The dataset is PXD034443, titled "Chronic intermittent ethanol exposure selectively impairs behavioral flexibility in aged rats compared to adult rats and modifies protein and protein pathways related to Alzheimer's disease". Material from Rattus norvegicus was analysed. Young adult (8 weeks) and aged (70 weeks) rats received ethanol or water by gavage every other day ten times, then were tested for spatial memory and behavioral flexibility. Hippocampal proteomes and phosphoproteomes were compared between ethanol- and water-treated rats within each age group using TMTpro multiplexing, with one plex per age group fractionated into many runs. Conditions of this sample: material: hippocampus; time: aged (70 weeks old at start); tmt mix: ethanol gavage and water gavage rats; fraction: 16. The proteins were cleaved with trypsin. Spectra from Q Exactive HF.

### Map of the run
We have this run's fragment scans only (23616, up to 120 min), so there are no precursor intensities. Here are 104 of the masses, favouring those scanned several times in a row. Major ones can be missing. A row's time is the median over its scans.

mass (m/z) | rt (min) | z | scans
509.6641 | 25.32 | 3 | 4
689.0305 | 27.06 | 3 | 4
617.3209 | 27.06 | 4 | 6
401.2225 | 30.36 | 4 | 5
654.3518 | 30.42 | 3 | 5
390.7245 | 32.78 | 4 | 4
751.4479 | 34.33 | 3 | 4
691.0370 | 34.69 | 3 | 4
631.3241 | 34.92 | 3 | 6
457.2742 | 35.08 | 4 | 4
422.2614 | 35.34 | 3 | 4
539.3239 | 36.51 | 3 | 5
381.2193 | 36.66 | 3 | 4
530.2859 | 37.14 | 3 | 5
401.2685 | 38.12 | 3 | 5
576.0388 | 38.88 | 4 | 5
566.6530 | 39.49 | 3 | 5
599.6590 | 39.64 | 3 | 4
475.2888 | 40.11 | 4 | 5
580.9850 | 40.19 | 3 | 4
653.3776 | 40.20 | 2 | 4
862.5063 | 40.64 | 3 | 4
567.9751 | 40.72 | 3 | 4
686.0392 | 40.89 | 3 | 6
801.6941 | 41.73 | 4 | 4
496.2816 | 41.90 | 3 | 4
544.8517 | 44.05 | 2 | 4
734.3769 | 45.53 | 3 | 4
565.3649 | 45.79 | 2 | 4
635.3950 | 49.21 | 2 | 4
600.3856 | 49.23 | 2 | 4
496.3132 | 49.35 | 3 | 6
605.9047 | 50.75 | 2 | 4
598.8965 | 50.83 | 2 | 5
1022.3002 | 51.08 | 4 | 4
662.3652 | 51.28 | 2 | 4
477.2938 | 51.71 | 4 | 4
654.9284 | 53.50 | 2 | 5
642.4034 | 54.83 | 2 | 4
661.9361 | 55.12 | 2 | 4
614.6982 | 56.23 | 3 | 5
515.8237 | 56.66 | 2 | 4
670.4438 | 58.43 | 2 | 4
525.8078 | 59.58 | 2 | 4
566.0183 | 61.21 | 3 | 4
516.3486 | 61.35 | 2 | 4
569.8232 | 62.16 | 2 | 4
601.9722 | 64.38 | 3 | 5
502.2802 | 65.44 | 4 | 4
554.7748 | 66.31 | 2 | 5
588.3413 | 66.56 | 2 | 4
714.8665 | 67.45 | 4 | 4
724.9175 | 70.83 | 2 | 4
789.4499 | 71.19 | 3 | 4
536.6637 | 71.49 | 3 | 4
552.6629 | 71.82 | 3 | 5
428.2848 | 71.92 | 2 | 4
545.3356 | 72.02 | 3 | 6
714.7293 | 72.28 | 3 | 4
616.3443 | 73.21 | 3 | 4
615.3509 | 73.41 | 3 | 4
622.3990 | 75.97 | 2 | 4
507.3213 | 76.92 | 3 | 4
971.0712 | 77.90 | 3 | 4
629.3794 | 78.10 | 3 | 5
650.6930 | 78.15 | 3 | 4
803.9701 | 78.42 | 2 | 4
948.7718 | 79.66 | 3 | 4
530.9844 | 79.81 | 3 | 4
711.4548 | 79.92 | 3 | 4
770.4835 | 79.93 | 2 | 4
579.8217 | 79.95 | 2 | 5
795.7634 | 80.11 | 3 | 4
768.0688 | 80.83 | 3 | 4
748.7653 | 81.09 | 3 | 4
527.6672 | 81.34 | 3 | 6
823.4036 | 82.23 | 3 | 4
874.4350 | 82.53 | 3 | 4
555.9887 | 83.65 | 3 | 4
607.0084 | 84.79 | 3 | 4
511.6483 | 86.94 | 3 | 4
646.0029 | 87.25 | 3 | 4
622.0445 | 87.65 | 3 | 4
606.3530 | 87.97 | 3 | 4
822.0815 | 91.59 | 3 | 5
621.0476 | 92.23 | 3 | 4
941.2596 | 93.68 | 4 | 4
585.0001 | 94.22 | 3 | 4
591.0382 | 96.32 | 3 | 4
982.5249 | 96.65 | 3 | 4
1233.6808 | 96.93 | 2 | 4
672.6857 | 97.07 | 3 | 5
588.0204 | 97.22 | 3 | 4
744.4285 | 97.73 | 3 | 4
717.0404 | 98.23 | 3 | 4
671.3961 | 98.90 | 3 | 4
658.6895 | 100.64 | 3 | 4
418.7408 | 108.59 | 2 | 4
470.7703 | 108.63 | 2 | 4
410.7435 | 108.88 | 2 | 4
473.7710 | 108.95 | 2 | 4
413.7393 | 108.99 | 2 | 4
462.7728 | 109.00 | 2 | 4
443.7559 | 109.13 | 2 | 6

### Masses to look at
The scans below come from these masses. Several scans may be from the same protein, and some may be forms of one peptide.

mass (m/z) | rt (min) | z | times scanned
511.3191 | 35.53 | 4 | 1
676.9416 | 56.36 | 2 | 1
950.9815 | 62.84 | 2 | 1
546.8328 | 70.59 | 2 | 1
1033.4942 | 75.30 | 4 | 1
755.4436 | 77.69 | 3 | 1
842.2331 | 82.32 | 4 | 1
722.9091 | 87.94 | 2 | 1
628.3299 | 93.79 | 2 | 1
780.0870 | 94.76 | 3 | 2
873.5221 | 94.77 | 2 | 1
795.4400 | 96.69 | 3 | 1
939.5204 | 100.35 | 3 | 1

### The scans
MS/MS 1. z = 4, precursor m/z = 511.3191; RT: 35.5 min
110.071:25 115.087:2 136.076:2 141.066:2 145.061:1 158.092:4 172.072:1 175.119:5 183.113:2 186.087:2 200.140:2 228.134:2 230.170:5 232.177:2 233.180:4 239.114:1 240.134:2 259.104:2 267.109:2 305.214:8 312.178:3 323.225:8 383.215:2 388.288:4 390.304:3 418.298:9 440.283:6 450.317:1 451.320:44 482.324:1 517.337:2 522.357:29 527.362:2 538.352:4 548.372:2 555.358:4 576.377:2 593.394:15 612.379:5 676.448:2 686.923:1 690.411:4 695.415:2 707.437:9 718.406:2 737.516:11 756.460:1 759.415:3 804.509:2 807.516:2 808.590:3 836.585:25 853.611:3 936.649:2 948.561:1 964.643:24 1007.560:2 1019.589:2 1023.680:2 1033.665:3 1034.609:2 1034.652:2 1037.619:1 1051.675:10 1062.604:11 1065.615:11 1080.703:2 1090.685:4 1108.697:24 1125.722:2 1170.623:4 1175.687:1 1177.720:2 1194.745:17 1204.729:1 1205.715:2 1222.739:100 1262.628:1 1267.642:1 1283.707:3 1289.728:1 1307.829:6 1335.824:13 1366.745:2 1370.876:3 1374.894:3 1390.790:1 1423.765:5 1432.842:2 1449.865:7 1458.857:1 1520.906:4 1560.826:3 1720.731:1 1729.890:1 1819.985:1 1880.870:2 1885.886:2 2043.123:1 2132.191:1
Match: (+304.21)-K(+304.21)VQSGNINAAK(+304.21)
ID confidence: 0.99
Other contenders: -
From: T-complex protein 1 subunit gamma (Cct3, Q6P502)
Fragment assignments: 451.320 y1, 522.357 y2, 593.394 y3, 707.437 y4, 737.516 b1, 836.585 b2, 964.643 b3, 1051.675 b4, 1108.697 b5, 1222.739 b6, 1335.824 b7, 1449.865 b8, 1520.906 b9, 690.411 y4-NH3, 1033.665 b4-H2O, 1034.652 b4-NH3, 517.337 b4-H2O++, 1090.685 b5-H2O, 1204.729 b6-H2O, 1205.715 b6-NH3, 1432.842 b8-NH3, 808.590 a2, 936.649 a3, 1023.680 a4, 1080.703 a5, 1194.745 a6, 1307.829 a7, 145.061 int SG, 158.092 int NA-CO, 172.072 int GN, 186.087 int NA, 200.140 int VQ-CO, 228.134 int VQ, 259.104 int SGN, 305.214 intact tag

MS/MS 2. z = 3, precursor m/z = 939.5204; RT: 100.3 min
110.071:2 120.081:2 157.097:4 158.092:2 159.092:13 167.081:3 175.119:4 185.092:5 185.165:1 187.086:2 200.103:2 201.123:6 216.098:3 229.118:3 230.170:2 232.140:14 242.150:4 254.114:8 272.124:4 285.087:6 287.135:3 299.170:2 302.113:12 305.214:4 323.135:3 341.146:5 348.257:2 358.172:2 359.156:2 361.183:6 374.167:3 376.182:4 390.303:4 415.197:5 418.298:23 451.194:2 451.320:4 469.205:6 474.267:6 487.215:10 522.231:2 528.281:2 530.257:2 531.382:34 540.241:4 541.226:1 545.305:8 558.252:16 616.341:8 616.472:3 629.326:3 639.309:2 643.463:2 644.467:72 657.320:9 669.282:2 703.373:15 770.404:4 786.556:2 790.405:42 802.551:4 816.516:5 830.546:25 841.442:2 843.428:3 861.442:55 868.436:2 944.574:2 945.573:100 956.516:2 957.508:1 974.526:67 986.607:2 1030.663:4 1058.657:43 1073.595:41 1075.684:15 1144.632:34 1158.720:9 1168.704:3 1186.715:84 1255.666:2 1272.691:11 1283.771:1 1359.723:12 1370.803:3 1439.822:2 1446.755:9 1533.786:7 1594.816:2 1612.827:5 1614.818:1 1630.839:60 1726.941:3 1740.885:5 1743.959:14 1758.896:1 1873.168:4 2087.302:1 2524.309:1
Match: (+304.21)-ILLWDLQPSSSQAVLASSAALEGR
ID confidence: 0.99
Other contenders: -
From: EARP and GARP complex-interacting protein 1 (Eipr1, Q5PPK9)
Fragment assignments: 175.119 y1, 232.140 y2, 361.183 y3, 474.267 y4, 545.305 y5, 616.341 y6, 703.373 y7, 790.405 y8, 861.442 y9, 974.526 y10, 1073.595 y11, 1144.632 y12, 1272.691 y13, 1359.723 y14, 1446.755 y15, 1533.786 y16, 1630.839 y17, 1758.896 y18, 418.298 b1, 531.382 b2, 644.467 b3, 830.546 b4, 945.573 b5, 1058.657 b6, 1186.715 b7, 1283.771 b8, 1370.803 b9, 1743.959 b13, 158.092 y1-NH3, 528.281 y5-NH3, 843.428 y9-H2O, 956.516 y10-H2O, 957.508 y10-NH3, 1255.666 y13-NH3, 1612.827 y17-H2O, 1740.885 y18-H2O, 1168.704 b7-H2O, 1439.822 b10-H2O, 1726.941 b13-NH3, 390.303 a1, 616.472 a3, 802.551 a4, 1030.663 a6, 1158.720 a7, 157.097 int PS-CO, 167.081 int PS-H2O, 185.092 int PS, 200.103 int QA, 201.123 int DL-CO, 216.098 int SQ, 229.118 int DL, 242.150 int LQ, 254.114 int PSS-H2O, 272.124 int PSS, 287.135 int SQA, 299.170 int QAV, 302.113 int WD, 359.156 int PSSS, 374.167 int SSQA, 415.197 int LWD, 487.215 int PSSSQ, 558.252 int PSSSQA, 159.092 immonium W, 305.214 intact tag

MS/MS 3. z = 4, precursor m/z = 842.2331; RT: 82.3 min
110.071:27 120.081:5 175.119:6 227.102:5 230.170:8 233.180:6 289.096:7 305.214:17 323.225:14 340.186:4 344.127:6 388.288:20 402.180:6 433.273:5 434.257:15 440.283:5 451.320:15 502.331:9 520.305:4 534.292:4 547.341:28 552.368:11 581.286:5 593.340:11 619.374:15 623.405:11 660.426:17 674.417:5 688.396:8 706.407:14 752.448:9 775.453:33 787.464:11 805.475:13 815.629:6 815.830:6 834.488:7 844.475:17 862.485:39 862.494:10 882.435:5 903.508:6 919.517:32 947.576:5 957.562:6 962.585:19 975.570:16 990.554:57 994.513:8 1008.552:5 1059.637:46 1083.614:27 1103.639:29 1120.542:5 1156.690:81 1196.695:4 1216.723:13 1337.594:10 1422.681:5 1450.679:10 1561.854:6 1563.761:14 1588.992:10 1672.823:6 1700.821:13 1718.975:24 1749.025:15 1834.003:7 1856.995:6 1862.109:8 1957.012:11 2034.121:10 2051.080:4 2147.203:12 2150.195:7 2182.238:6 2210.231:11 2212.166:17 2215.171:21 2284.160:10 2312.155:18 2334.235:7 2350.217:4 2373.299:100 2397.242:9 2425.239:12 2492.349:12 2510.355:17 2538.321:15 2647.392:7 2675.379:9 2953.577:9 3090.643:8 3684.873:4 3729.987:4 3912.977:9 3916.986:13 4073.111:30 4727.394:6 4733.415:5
Match: (+304.21)-QSVSVGGAILC(+57.02)QLC(+57.02)K(+304.21)PPPLEATK(+304.21)
ID confidence: 0.99
Other contenders: -
From: Tripartite motif-containing protein 46 (Trim46, A0A0G2JXN2)
Fragment assignments: 451.320 y1, 552.368 y2, 623.405 y3, 752.448 y4, 962.585 y6, 1059.637 y7, 1156.690 y8, 1588.992 y9, 1749.025 y10, 1862.109 y11, 2150.195 y13, 433.273 b1, 520.305 b2, 619.374 b3, 706.407 b4, 805.475 b5, 862.494 b6, 919.517 b7, 990.554 b8, 1103.639 b9, 1216.723 b10, 2210.231 b15, 688.396 b4-H2O, 787.464 b5-H2O, 2182.238 a15, 340.186 int PLE, 402.180 int LC(+57.02)Q, 534.292 int PPPLE, 834.488 int QLC(+57.02)K(+304.21), 305.214 intact tag

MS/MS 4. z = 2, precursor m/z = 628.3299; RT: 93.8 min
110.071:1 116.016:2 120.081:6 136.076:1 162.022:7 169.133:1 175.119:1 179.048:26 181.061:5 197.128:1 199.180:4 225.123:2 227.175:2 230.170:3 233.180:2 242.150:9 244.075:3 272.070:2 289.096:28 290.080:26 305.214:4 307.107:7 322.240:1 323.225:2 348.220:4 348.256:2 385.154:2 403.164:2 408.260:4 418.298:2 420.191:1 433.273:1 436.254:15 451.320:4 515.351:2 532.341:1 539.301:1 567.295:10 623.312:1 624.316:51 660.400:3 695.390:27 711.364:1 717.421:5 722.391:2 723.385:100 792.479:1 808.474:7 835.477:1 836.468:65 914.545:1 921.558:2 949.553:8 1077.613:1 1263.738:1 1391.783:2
Match: (+304.21)-MMGVLLQC(+57.02)
ID confidence: 0.99
Other contenders: -
From: Glutamate decarboxylase 1 (Gad1, P18088)
Fragment assignments: 179.048 y1, 307.107 y2, 420.191 y3, 436.254 b1, 567.295 b2, 624.316 b3, 723.385 b4, 836.468 b5, 949.553 b6, 1077.613 b7, 289.096 y2-H2O, 290.080 y2-NH3, 403.164 y3-NH3, 408.260 a1, 539.301 a2, 695.390 a4, 808.474 a5, 921.558 a6, 199.180 int LL-CO, 227.175 int LL, 242.150 int LQ, 305.214 intact tag

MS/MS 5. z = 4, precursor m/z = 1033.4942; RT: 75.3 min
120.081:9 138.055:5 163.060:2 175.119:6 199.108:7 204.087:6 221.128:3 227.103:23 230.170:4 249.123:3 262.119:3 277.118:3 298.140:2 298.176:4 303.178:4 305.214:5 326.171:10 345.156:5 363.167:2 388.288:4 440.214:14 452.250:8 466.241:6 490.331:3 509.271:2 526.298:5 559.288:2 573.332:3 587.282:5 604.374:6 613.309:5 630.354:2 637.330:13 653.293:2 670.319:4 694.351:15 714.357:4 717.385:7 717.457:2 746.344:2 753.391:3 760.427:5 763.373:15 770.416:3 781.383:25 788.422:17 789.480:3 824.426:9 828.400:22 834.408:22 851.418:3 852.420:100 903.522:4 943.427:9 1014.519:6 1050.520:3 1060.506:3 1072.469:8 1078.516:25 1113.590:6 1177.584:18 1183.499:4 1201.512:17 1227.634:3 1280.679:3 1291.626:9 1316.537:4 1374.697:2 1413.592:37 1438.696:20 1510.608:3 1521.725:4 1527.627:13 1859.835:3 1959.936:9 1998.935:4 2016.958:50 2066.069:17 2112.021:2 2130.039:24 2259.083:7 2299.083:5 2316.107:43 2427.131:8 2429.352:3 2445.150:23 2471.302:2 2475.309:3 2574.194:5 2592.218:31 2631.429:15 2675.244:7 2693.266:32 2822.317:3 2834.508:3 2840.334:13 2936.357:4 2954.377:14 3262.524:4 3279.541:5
Match: (+304.21)-M(+15.99)GQGSAPEVNFTFEGEIGK(+304.21)NPDEEDNTFYQR
ID confidence: 0.99
Other contenders: -
From: Latexin (Lxn, Q64361)
Fragment assignments: 175.119 y1, 303.178 y2, 466.241 y3, 613.309 y4, 714.357 y5, 828.400 y6, 943.427 y7, 1072.469 y8, 1201.512 y9, 1316.537 y10, 1413.592 y11, 1527.627 y12, 1959.936 y13, 2016.958 y14, 2130.039 y15, 2259.083 y16, 2316.107 y17, 2445.150 y18, 2592.218 y19, 2693.266 y20, 2840.334 y21, 2954.377 y22, 3279.541 y25, 452.250 b1, 509.271 b2, 637.330 b3, 694.351 b4, 781.383 b5, 852.420 b6, 1078.516 b8, 1177.584 b9, 1291.626 b10, 1438.696 b11, 1183.499 y9-H2O, 1510.608 y12-NH3, 1998.935 y14-H2O, 2112.021 y15-H2O, 2299.083 y17-NH3, 2427.131 y18-H2O, 2574.194 y19-H2O, 2675.244 y20-H2O, 2822.317 y21-H2O, 2936.357 y22-H2O, 3262.524 y25-NH3, 573.332 b3-CH4SO, 630.354 b4-CH4SO, 717.385 b5-CH4SO, 763.373 b5-H2O, 788.422 b6-CH4SO, 834.408 b6-H2O, 1014.519 b8-CH4SO, 1060.506 b8-H2O, 1113.590 b9-CH4SO, 1227.634 b10-CH4SO, 1374.697 b11-CH4SO, 1521.725 b12-H2O, 753.391 a5, 824.426 a6, 1050.520 a8, 199.108 int PE-CO, 221.128 int FT-CO, 227.103 int PE, 249.123 int FT, 262.119 int NF, 277.118 int FE, 298.140 int APE, 326.171 int PEV, 345.156 int NFT-H2O, 363.167 int NFT, 440.214 int PEVN, 490.331 int GK(+304.21), 587.282 int PEVNF, 604.374 int GK(+304.21)N, 717.457 int IGK(+304.21)N, 120.081 immonium F, 305.214 intact tag

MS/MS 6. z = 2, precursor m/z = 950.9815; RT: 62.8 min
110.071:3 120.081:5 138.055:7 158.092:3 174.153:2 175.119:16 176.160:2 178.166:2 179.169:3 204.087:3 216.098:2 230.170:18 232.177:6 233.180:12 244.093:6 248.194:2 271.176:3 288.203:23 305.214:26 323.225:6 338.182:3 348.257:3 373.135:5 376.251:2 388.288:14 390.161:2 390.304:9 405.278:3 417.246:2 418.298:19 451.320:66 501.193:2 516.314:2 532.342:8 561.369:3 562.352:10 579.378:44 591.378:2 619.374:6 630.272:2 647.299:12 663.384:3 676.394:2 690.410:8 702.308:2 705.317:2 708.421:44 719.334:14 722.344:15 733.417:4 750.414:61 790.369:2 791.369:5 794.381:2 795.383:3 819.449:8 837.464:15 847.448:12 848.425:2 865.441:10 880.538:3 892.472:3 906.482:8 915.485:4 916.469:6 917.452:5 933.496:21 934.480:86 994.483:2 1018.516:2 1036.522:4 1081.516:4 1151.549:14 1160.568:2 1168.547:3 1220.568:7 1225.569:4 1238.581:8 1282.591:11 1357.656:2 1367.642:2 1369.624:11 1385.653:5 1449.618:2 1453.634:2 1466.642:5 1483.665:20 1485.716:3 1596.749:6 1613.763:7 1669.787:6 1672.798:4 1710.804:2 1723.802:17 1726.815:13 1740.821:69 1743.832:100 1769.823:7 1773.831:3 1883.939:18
Match: (+304.21)-LNSGGSSEDSFVEIR
ID confidence: 0.99
Other contenders: -
From: Optineurin (Optn, Q8R5M4)
Fragment assignments: 175.119 y1, 288.203 y2, 417.246 y3, 516.314 y4, 663.384 y5, 750.414 y6, 865.441 y7, 994.483 y8, 1081.516 y9, 1168.547 y10, 1225.569 y11, 1282.591 y12, 1369.624 y13, 1483.665 y14, 418.298 b1, 532.342 b2, 619.374 b3, 676.394 b4, 733.417 b5, 1036.522 b8, 1151.549 b9, 1238.581 b10, 1385.653 b11, 1613.763 b13, 158.092 y1-NH3, 271.176 y2-NH3, 1466.642 y14-NH3, 1018.516 b8-H2O, 1220.568 b10-H2O, 1367.642 b11-H2O, 390.304 a1, 591.378 a3, 1357.656 a11, 120.081 immonium F, 305.214 intact tag

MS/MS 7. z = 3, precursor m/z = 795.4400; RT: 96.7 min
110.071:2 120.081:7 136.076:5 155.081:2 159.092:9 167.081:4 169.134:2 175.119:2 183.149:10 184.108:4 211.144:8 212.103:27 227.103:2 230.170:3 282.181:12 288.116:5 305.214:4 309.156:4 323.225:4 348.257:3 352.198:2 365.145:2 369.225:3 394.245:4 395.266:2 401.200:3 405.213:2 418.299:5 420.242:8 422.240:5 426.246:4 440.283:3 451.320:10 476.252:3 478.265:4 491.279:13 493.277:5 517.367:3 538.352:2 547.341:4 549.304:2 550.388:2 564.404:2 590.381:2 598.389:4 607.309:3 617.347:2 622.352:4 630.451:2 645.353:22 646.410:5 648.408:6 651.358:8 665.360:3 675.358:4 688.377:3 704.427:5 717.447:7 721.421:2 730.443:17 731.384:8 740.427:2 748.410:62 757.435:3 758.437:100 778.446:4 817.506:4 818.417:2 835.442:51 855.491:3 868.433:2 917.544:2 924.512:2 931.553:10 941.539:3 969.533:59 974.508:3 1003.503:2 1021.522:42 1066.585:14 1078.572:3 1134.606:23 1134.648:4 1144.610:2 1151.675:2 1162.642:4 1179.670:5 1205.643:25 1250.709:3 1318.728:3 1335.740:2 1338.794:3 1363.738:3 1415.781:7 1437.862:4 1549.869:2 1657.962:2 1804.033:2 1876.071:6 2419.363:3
Match: (+304.21)-DAPGLPNPLALWSPPQGPPR
ID confidence: 0.99
Other contenders: -
From: Beta-1,4 N-acetylgalactosaminyltransferase 1 (B4galnt1, Q10468)
Fragment assignments: 175.119 y1, 369.225 y3, 426.246 y4, 651.358 y6, 748.410 y7, 835.442 y8, 1021.522 y9, 1134.606 y10, 1205.643 y11, 1318.728 y12, 1415.781 y13, 420.242 b1, 491.279 b2, 645.353 b4, 758.437 b5, 855.491 b6, 969.533 b7, 1066.585 b8, 1179.670 b9, 1250.709 b10, 1549.869 b12, 352.198 y3-NH3, 731.384 y7-NH3, 818.417 y8-NH3, 1003.503 y9-H2O, 740.427 b5-H2O, 1162.642 b9-NH3, 730.443 a5, 941.539 a7, 1151.675 a9, 155.081 int PG, 183.149 int LP-CO, 184.108 int PN-CO, 211.144 int LP, 212.103 int PN, 282.181 int PLA, 309.156 int PNP, 395.266 int PLAL, 422.240 int LPNP, 493.277 int PNPLA, 159.092 immonium W, 305.214 intact tag

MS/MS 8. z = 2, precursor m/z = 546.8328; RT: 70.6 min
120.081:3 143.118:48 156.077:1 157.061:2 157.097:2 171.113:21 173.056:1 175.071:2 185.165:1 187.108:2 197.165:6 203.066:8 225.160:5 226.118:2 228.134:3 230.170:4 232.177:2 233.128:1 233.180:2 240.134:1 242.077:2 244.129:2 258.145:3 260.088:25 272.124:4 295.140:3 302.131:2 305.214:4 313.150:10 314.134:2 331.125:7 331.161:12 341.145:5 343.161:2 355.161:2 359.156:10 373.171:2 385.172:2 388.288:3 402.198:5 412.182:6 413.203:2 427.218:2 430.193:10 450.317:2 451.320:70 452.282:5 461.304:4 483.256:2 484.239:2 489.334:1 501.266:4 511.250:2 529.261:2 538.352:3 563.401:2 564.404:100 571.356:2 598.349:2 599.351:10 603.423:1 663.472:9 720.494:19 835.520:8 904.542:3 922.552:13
Match: NEVSVIK(+304.21)
ID confidence: 0.85
Other contenders: -
From: RAC-beta serine/threonine-protein kinase (Akt2, P47197)
Fragment assignments: 451.320 y1, 564.404 y2, 663.472 y3, 343.161 b3, 430.193 b4, 529.261 b5, 412.182 b4-H2O, 511.250 b5-H2O, 402.198 a4, 501.266 a5, 305.214 intact tag

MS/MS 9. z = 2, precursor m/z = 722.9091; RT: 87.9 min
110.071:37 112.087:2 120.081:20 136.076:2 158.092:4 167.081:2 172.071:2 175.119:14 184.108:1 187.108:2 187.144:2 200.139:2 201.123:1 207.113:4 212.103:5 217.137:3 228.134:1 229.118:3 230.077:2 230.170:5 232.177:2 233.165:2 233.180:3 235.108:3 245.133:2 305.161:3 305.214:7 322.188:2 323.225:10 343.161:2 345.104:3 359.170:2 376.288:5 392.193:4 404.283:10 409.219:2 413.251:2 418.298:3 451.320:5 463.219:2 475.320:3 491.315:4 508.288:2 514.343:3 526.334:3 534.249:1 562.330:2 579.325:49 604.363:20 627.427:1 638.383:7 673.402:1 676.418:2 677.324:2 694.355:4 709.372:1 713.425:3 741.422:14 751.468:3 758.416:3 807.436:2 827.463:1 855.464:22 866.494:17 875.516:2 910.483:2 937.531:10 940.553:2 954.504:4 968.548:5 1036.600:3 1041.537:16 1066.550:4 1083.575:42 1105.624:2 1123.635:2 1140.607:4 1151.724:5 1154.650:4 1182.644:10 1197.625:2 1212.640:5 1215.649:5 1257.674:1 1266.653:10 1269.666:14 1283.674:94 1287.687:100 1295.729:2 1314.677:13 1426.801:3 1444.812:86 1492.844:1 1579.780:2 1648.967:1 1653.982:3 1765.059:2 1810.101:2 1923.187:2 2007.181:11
Match: (+304.21)-VSFLDAVSFR
ID confidence: 0.99
Other contenders: -
From: Tripartite motif-containing protein 46 (Trim46, A0A0G2JXN2)
Fragment assignments: 175.119 y1, 322.188 y2, 409.219 y3, 508.288 y4, 579.325 y5, 694.355 y6, 807.436 y7, 954.504 y8, 1041.537 y9, 404.283 b1, 491.315 b2, 638.383 b3, 751.468 b4, 866.494 b5, 937.531 b6, 1036.600 b7, 1123.635 b8, 158.092 y1-NH3, 305.161 y2-NH3, 392.193 y3-NH3, 677.324 y6-NH3, 1105.624 b8-H2O, 376.288 a1, 1444.812 p, 463.219 int SFLD, 112.087 immonium R-NH3, 120.081 immonium F, 305.214 intact tag

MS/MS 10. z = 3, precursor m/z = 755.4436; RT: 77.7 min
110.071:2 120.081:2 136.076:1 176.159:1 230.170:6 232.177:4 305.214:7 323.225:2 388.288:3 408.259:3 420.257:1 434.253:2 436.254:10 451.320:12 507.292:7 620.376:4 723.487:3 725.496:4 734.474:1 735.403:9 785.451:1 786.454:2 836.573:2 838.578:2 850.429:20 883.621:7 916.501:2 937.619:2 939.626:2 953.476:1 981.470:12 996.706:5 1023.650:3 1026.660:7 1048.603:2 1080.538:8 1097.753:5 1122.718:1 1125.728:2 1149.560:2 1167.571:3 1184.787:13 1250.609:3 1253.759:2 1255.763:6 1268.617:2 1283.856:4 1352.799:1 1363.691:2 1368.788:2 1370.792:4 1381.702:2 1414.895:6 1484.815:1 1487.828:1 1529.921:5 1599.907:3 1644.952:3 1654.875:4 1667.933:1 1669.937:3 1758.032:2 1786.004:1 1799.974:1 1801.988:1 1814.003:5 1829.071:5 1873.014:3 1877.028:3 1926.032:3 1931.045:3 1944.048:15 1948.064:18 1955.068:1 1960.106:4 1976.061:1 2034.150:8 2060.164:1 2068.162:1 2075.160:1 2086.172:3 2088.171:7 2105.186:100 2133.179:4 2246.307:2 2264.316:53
Match: (+304.21)-MALDDMVSTLK(+304.21)K(+304.21)
ID confidence: 0.99
Other contenders: -
From: T-complex protein 1 subunit gamma (Cct3, Q6P502)
Fragment assignments: 451.320 y1, 883.621 y2, 996.706 y3, 1097.753 y4, 1184.787 y5, 1283.856 y6, 1414.895 y7, 1529.921 y8, 1644.952 y9, 1758.032 y10, 1829.071 y11, 436.254 b1, 507.292 b2, 620.376 b3, 735.403 b4, 850.429 b5, 981.470 b6, 1080.538 b7, 1167.571 b8, 1268.617 b9, 1381.702 b10, 1814.003 b11, 1149.560 b8-H2O, 1250.609 b9-H2O, 1363.691 b10-H2O, 408.259 a1, 953.476 a6, 1786.004 a11, 2264.316 p, 734.474 int STLK(+304.21), 305.214 intact tag

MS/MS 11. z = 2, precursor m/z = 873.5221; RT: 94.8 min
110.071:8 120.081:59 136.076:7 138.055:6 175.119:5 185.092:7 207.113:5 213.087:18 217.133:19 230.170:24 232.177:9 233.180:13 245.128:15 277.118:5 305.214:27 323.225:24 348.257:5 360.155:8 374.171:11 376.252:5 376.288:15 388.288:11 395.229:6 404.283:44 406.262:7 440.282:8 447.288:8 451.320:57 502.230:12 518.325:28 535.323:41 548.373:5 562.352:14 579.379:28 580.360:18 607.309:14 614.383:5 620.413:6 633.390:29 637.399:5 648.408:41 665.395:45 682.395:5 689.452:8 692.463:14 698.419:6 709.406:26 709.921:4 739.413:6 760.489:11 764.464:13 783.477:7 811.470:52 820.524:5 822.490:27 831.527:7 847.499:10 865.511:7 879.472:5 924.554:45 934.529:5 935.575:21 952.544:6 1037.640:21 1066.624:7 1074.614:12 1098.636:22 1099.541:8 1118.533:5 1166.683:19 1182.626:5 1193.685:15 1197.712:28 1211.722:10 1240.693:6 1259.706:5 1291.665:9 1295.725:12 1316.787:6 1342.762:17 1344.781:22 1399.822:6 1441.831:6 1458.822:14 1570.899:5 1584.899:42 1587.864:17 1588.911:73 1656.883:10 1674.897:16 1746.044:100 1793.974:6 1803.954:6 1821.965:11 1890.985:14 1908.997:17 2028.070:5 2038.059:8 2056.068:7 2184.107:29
Match: (+304.21)-VMLYLLEEK(+304.21)
ID confidence: 0.99
Other contenders: -
From: Huntingtin-associated protein 1 (Hap1, P54256)
Fragment assignments: 451.320 y1, 580.360 y2, 709.406 y3, 822.490 y4, 935.575 y5, 1098.636 y6, 1211.722 y7, 1342.762 y8, 404.283 b1, 535.323 b2, 648.408 b3, 811.470 b4, 924.554 b5, 1037.640 b6, 1166.683 b7, 1295.725 b8, 562.352 y2-H2O, 376.288 a1, 620.413 a3, 783.477 a4, 1746.044 p, 136.076 immonium Y, 305.214 intact tag

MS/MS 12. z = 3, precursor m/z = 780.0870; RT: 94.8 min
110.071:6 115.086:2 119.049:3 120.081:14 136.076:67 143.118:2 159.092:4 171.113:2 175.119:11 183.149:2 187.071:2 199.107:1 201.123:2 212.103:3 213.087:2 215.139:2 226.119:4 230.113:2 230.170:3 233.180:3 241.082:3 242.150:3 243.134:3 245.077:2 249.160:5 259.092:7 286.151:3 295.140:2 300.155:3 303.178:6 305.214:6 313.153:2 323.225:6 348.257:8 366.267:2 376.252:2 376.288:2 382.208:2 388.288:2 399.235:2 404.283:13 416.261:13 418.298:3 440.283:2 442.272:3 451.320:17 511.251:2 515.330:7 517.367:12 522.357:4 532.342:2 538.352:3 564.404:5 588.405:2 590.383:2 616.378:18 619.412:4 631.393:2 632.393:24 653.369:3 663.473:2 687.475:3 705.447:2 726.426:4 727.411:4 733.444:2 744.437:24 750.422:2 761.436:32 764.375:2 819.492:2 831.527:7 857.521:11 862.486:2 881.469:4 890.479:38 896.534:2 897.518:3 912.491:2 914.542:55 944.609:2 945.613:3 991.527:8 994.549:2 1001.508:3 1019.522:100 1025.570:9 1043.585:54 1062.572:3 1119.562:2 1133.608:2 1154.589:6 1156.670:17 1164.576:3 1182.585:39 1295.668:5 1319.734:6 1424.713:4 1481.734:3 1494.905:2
Match: (+304.21)-VLDEEEYIEGLQTVIQR
ID confidence: 0.99
Other contenders: -
From: DiGeorge syndrome critical region gene 14 (Ess2, Q5EB95)
Fragment assignments: 175.119 y1, 303.178 y2, 416.261 y3, 515.330 y4, 616.378 y5, 744.437 y6, 857.521 y7, 914.542 y8, 1043.585 y9, 1156.670 y10, 1319.734 y11, 404.283 b1, 517.367 b2, 632.393 b3, 761.436 b4, 890.479 b5, 1019.522 b6, 1182.585 b7, 1295.668 b8, 1424.713 b9, 1481.734 b10, 286.151 y2-NH3, 399.235 y3-NH3, 726.426 y6-H2O, 727.411 y6-NH3, 896.534 y8-H2O, 897.518 y8-NH3, 1025.570 y9-H2O, 1001.508 b6-H2O, 1164.576 b7-H2O, 376.288 a1, 733.444 a4, 862.486 a5, 991.527 a6, 1154.589 a7, 143.118 int GL-CO, 171.113 int GL, 187.071 int EG, 201.123 int TV, 212.103 int QT-H2O, 215.139 int IE-CO, 230.113 int QT, 241.082 int EE-H2O, 242.150 int LQ, 243.134 int IE, 245.077 int DE, 259.092 int EE, 300.155 int IEG, 136.076 immonium Y, 305.214 intact tag

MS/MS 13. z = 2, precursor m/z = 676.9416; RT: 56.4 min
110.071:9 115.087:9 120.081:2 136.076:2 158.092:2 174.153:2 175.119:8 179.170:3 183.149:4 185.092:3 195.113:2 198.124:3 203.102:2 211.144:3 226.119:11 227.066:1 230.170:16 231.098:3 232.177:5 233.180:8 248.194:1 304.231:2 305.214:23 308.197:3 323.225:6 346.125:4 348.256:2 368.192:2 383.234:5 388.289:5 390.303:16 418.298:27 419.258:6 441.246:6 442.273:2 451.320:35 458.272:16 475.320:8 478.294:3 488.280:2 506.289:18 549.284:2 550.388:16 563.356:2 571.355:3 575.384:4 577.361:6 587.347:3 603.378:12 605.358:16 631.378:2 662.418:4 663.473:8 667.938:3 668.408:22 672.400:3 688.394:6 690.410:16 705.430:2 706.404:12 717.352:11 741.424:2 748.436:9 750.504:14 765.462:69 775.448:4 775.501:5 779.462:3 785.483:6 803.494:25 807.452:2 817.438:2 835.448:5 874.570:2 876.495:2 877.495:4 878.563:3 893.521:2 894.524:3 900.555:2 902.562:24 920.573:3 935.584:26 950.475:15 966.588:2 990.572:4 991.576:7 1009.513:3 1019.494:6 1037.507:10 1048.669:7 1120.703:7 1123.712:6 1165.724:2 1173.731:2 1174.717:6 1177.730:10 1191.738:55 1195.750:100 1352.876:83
Match: (+304.21)-IGQSLVK(+304.21)
ID confidence: 0.99
Other contenders: -
From: Huntingtin-associated protein 1 (Hap1, P54256)
Fragment assignments: 451.320 y1, 550.388 y2, 663.473 y3, 750.504 y4, 878.563 y5, 935.584 y6, 418.298 b1, 475.320 b2, 603.378 b3, 690.410 b4, 803.494 b5, 902.562 b6, 672.400 b4-H2O, 785.483 b5-H2O, 390.303 a1, 575.384 a3, 662.418 a4, 775.501 a5, 874.570 a6, 667.938 p-H2O++, 1352.876 p, 305.214 intact tag

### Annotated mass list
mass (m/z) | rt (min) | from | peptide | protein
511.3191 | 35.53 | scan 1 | (+304.21)-K(+304.21)VQSGNINAAK(+304.21) | Cct3
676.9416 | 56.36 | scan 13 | (+304.21)-IGQSLVK(+304.21) | Hap1
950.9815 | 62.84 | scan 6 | (+304.21)-LNSGGSSEDSFVEIR | Optn
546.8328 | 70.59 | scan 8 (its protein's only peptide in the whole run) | NEVSVIK(+304.21) | Akt2 (rests on one peptide)
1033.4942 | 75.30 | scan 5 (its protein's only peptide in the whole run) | (+304.21)-M(+15.99)GQGSAPEVNFTFEGEIGK(+304.21)NPDEEDNTFYQR | Lxn (rests on one peptide)
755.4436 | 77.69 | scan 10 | (+304.21)-MALDDMVSTLK(+304.21)K(+304.21) | Cct3
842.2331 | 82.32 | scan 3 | (+304.21)-QSVSVGGAILC(+57.02)QLC(+57.02)K(+304.21)PPPLEATK(+304.21) | Trim46
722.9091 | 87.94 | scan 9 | (+304.21)-VSFLDAVSFR | Trim46
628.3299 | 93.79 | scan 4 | (+304.21)-MMGVLLQC(+57.02) | Gad1
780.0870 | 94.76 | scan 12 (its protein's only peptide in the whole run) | (+304.21)-VLDEEEYIEGLQTVIQR | Ess2 (rests on one peptide)
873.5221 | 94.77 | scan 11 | (+304.21)-VMLYLLEEK(+304.21) | Hap1
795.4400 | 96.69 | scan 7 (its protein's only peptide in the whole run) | (+304.21)-DAPGLPNPLALWSPPQGPPR | B4galnt1 (rests on one peptide)
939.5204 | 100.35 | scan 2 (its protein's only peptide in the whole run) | (+304.21)-ILLWDLQPSSSQAVLASSAALEGR | Eipr1 (rests on one peptide)

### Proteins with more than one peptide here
- Scans 1 and 10: 2 peptides of T-complex protein 1 subunit gamma (Cct3, Q6P502). These scans cover residues 21-31 and 128-139 of its 545 residues.
- Scans 3 and 9: 2 peptides of Tripartite motif-containing protein 46 (Trim46, A0A0G2JXN2). These scans cover residues 162-184 and 702-711 of its 759 residues.
- Scans 11 and 13: 2 peptides of Huntingtin-associated protein 1 (Hap1, P54256). These scans cover residues 149-157 and 167-173 of its 629 residues.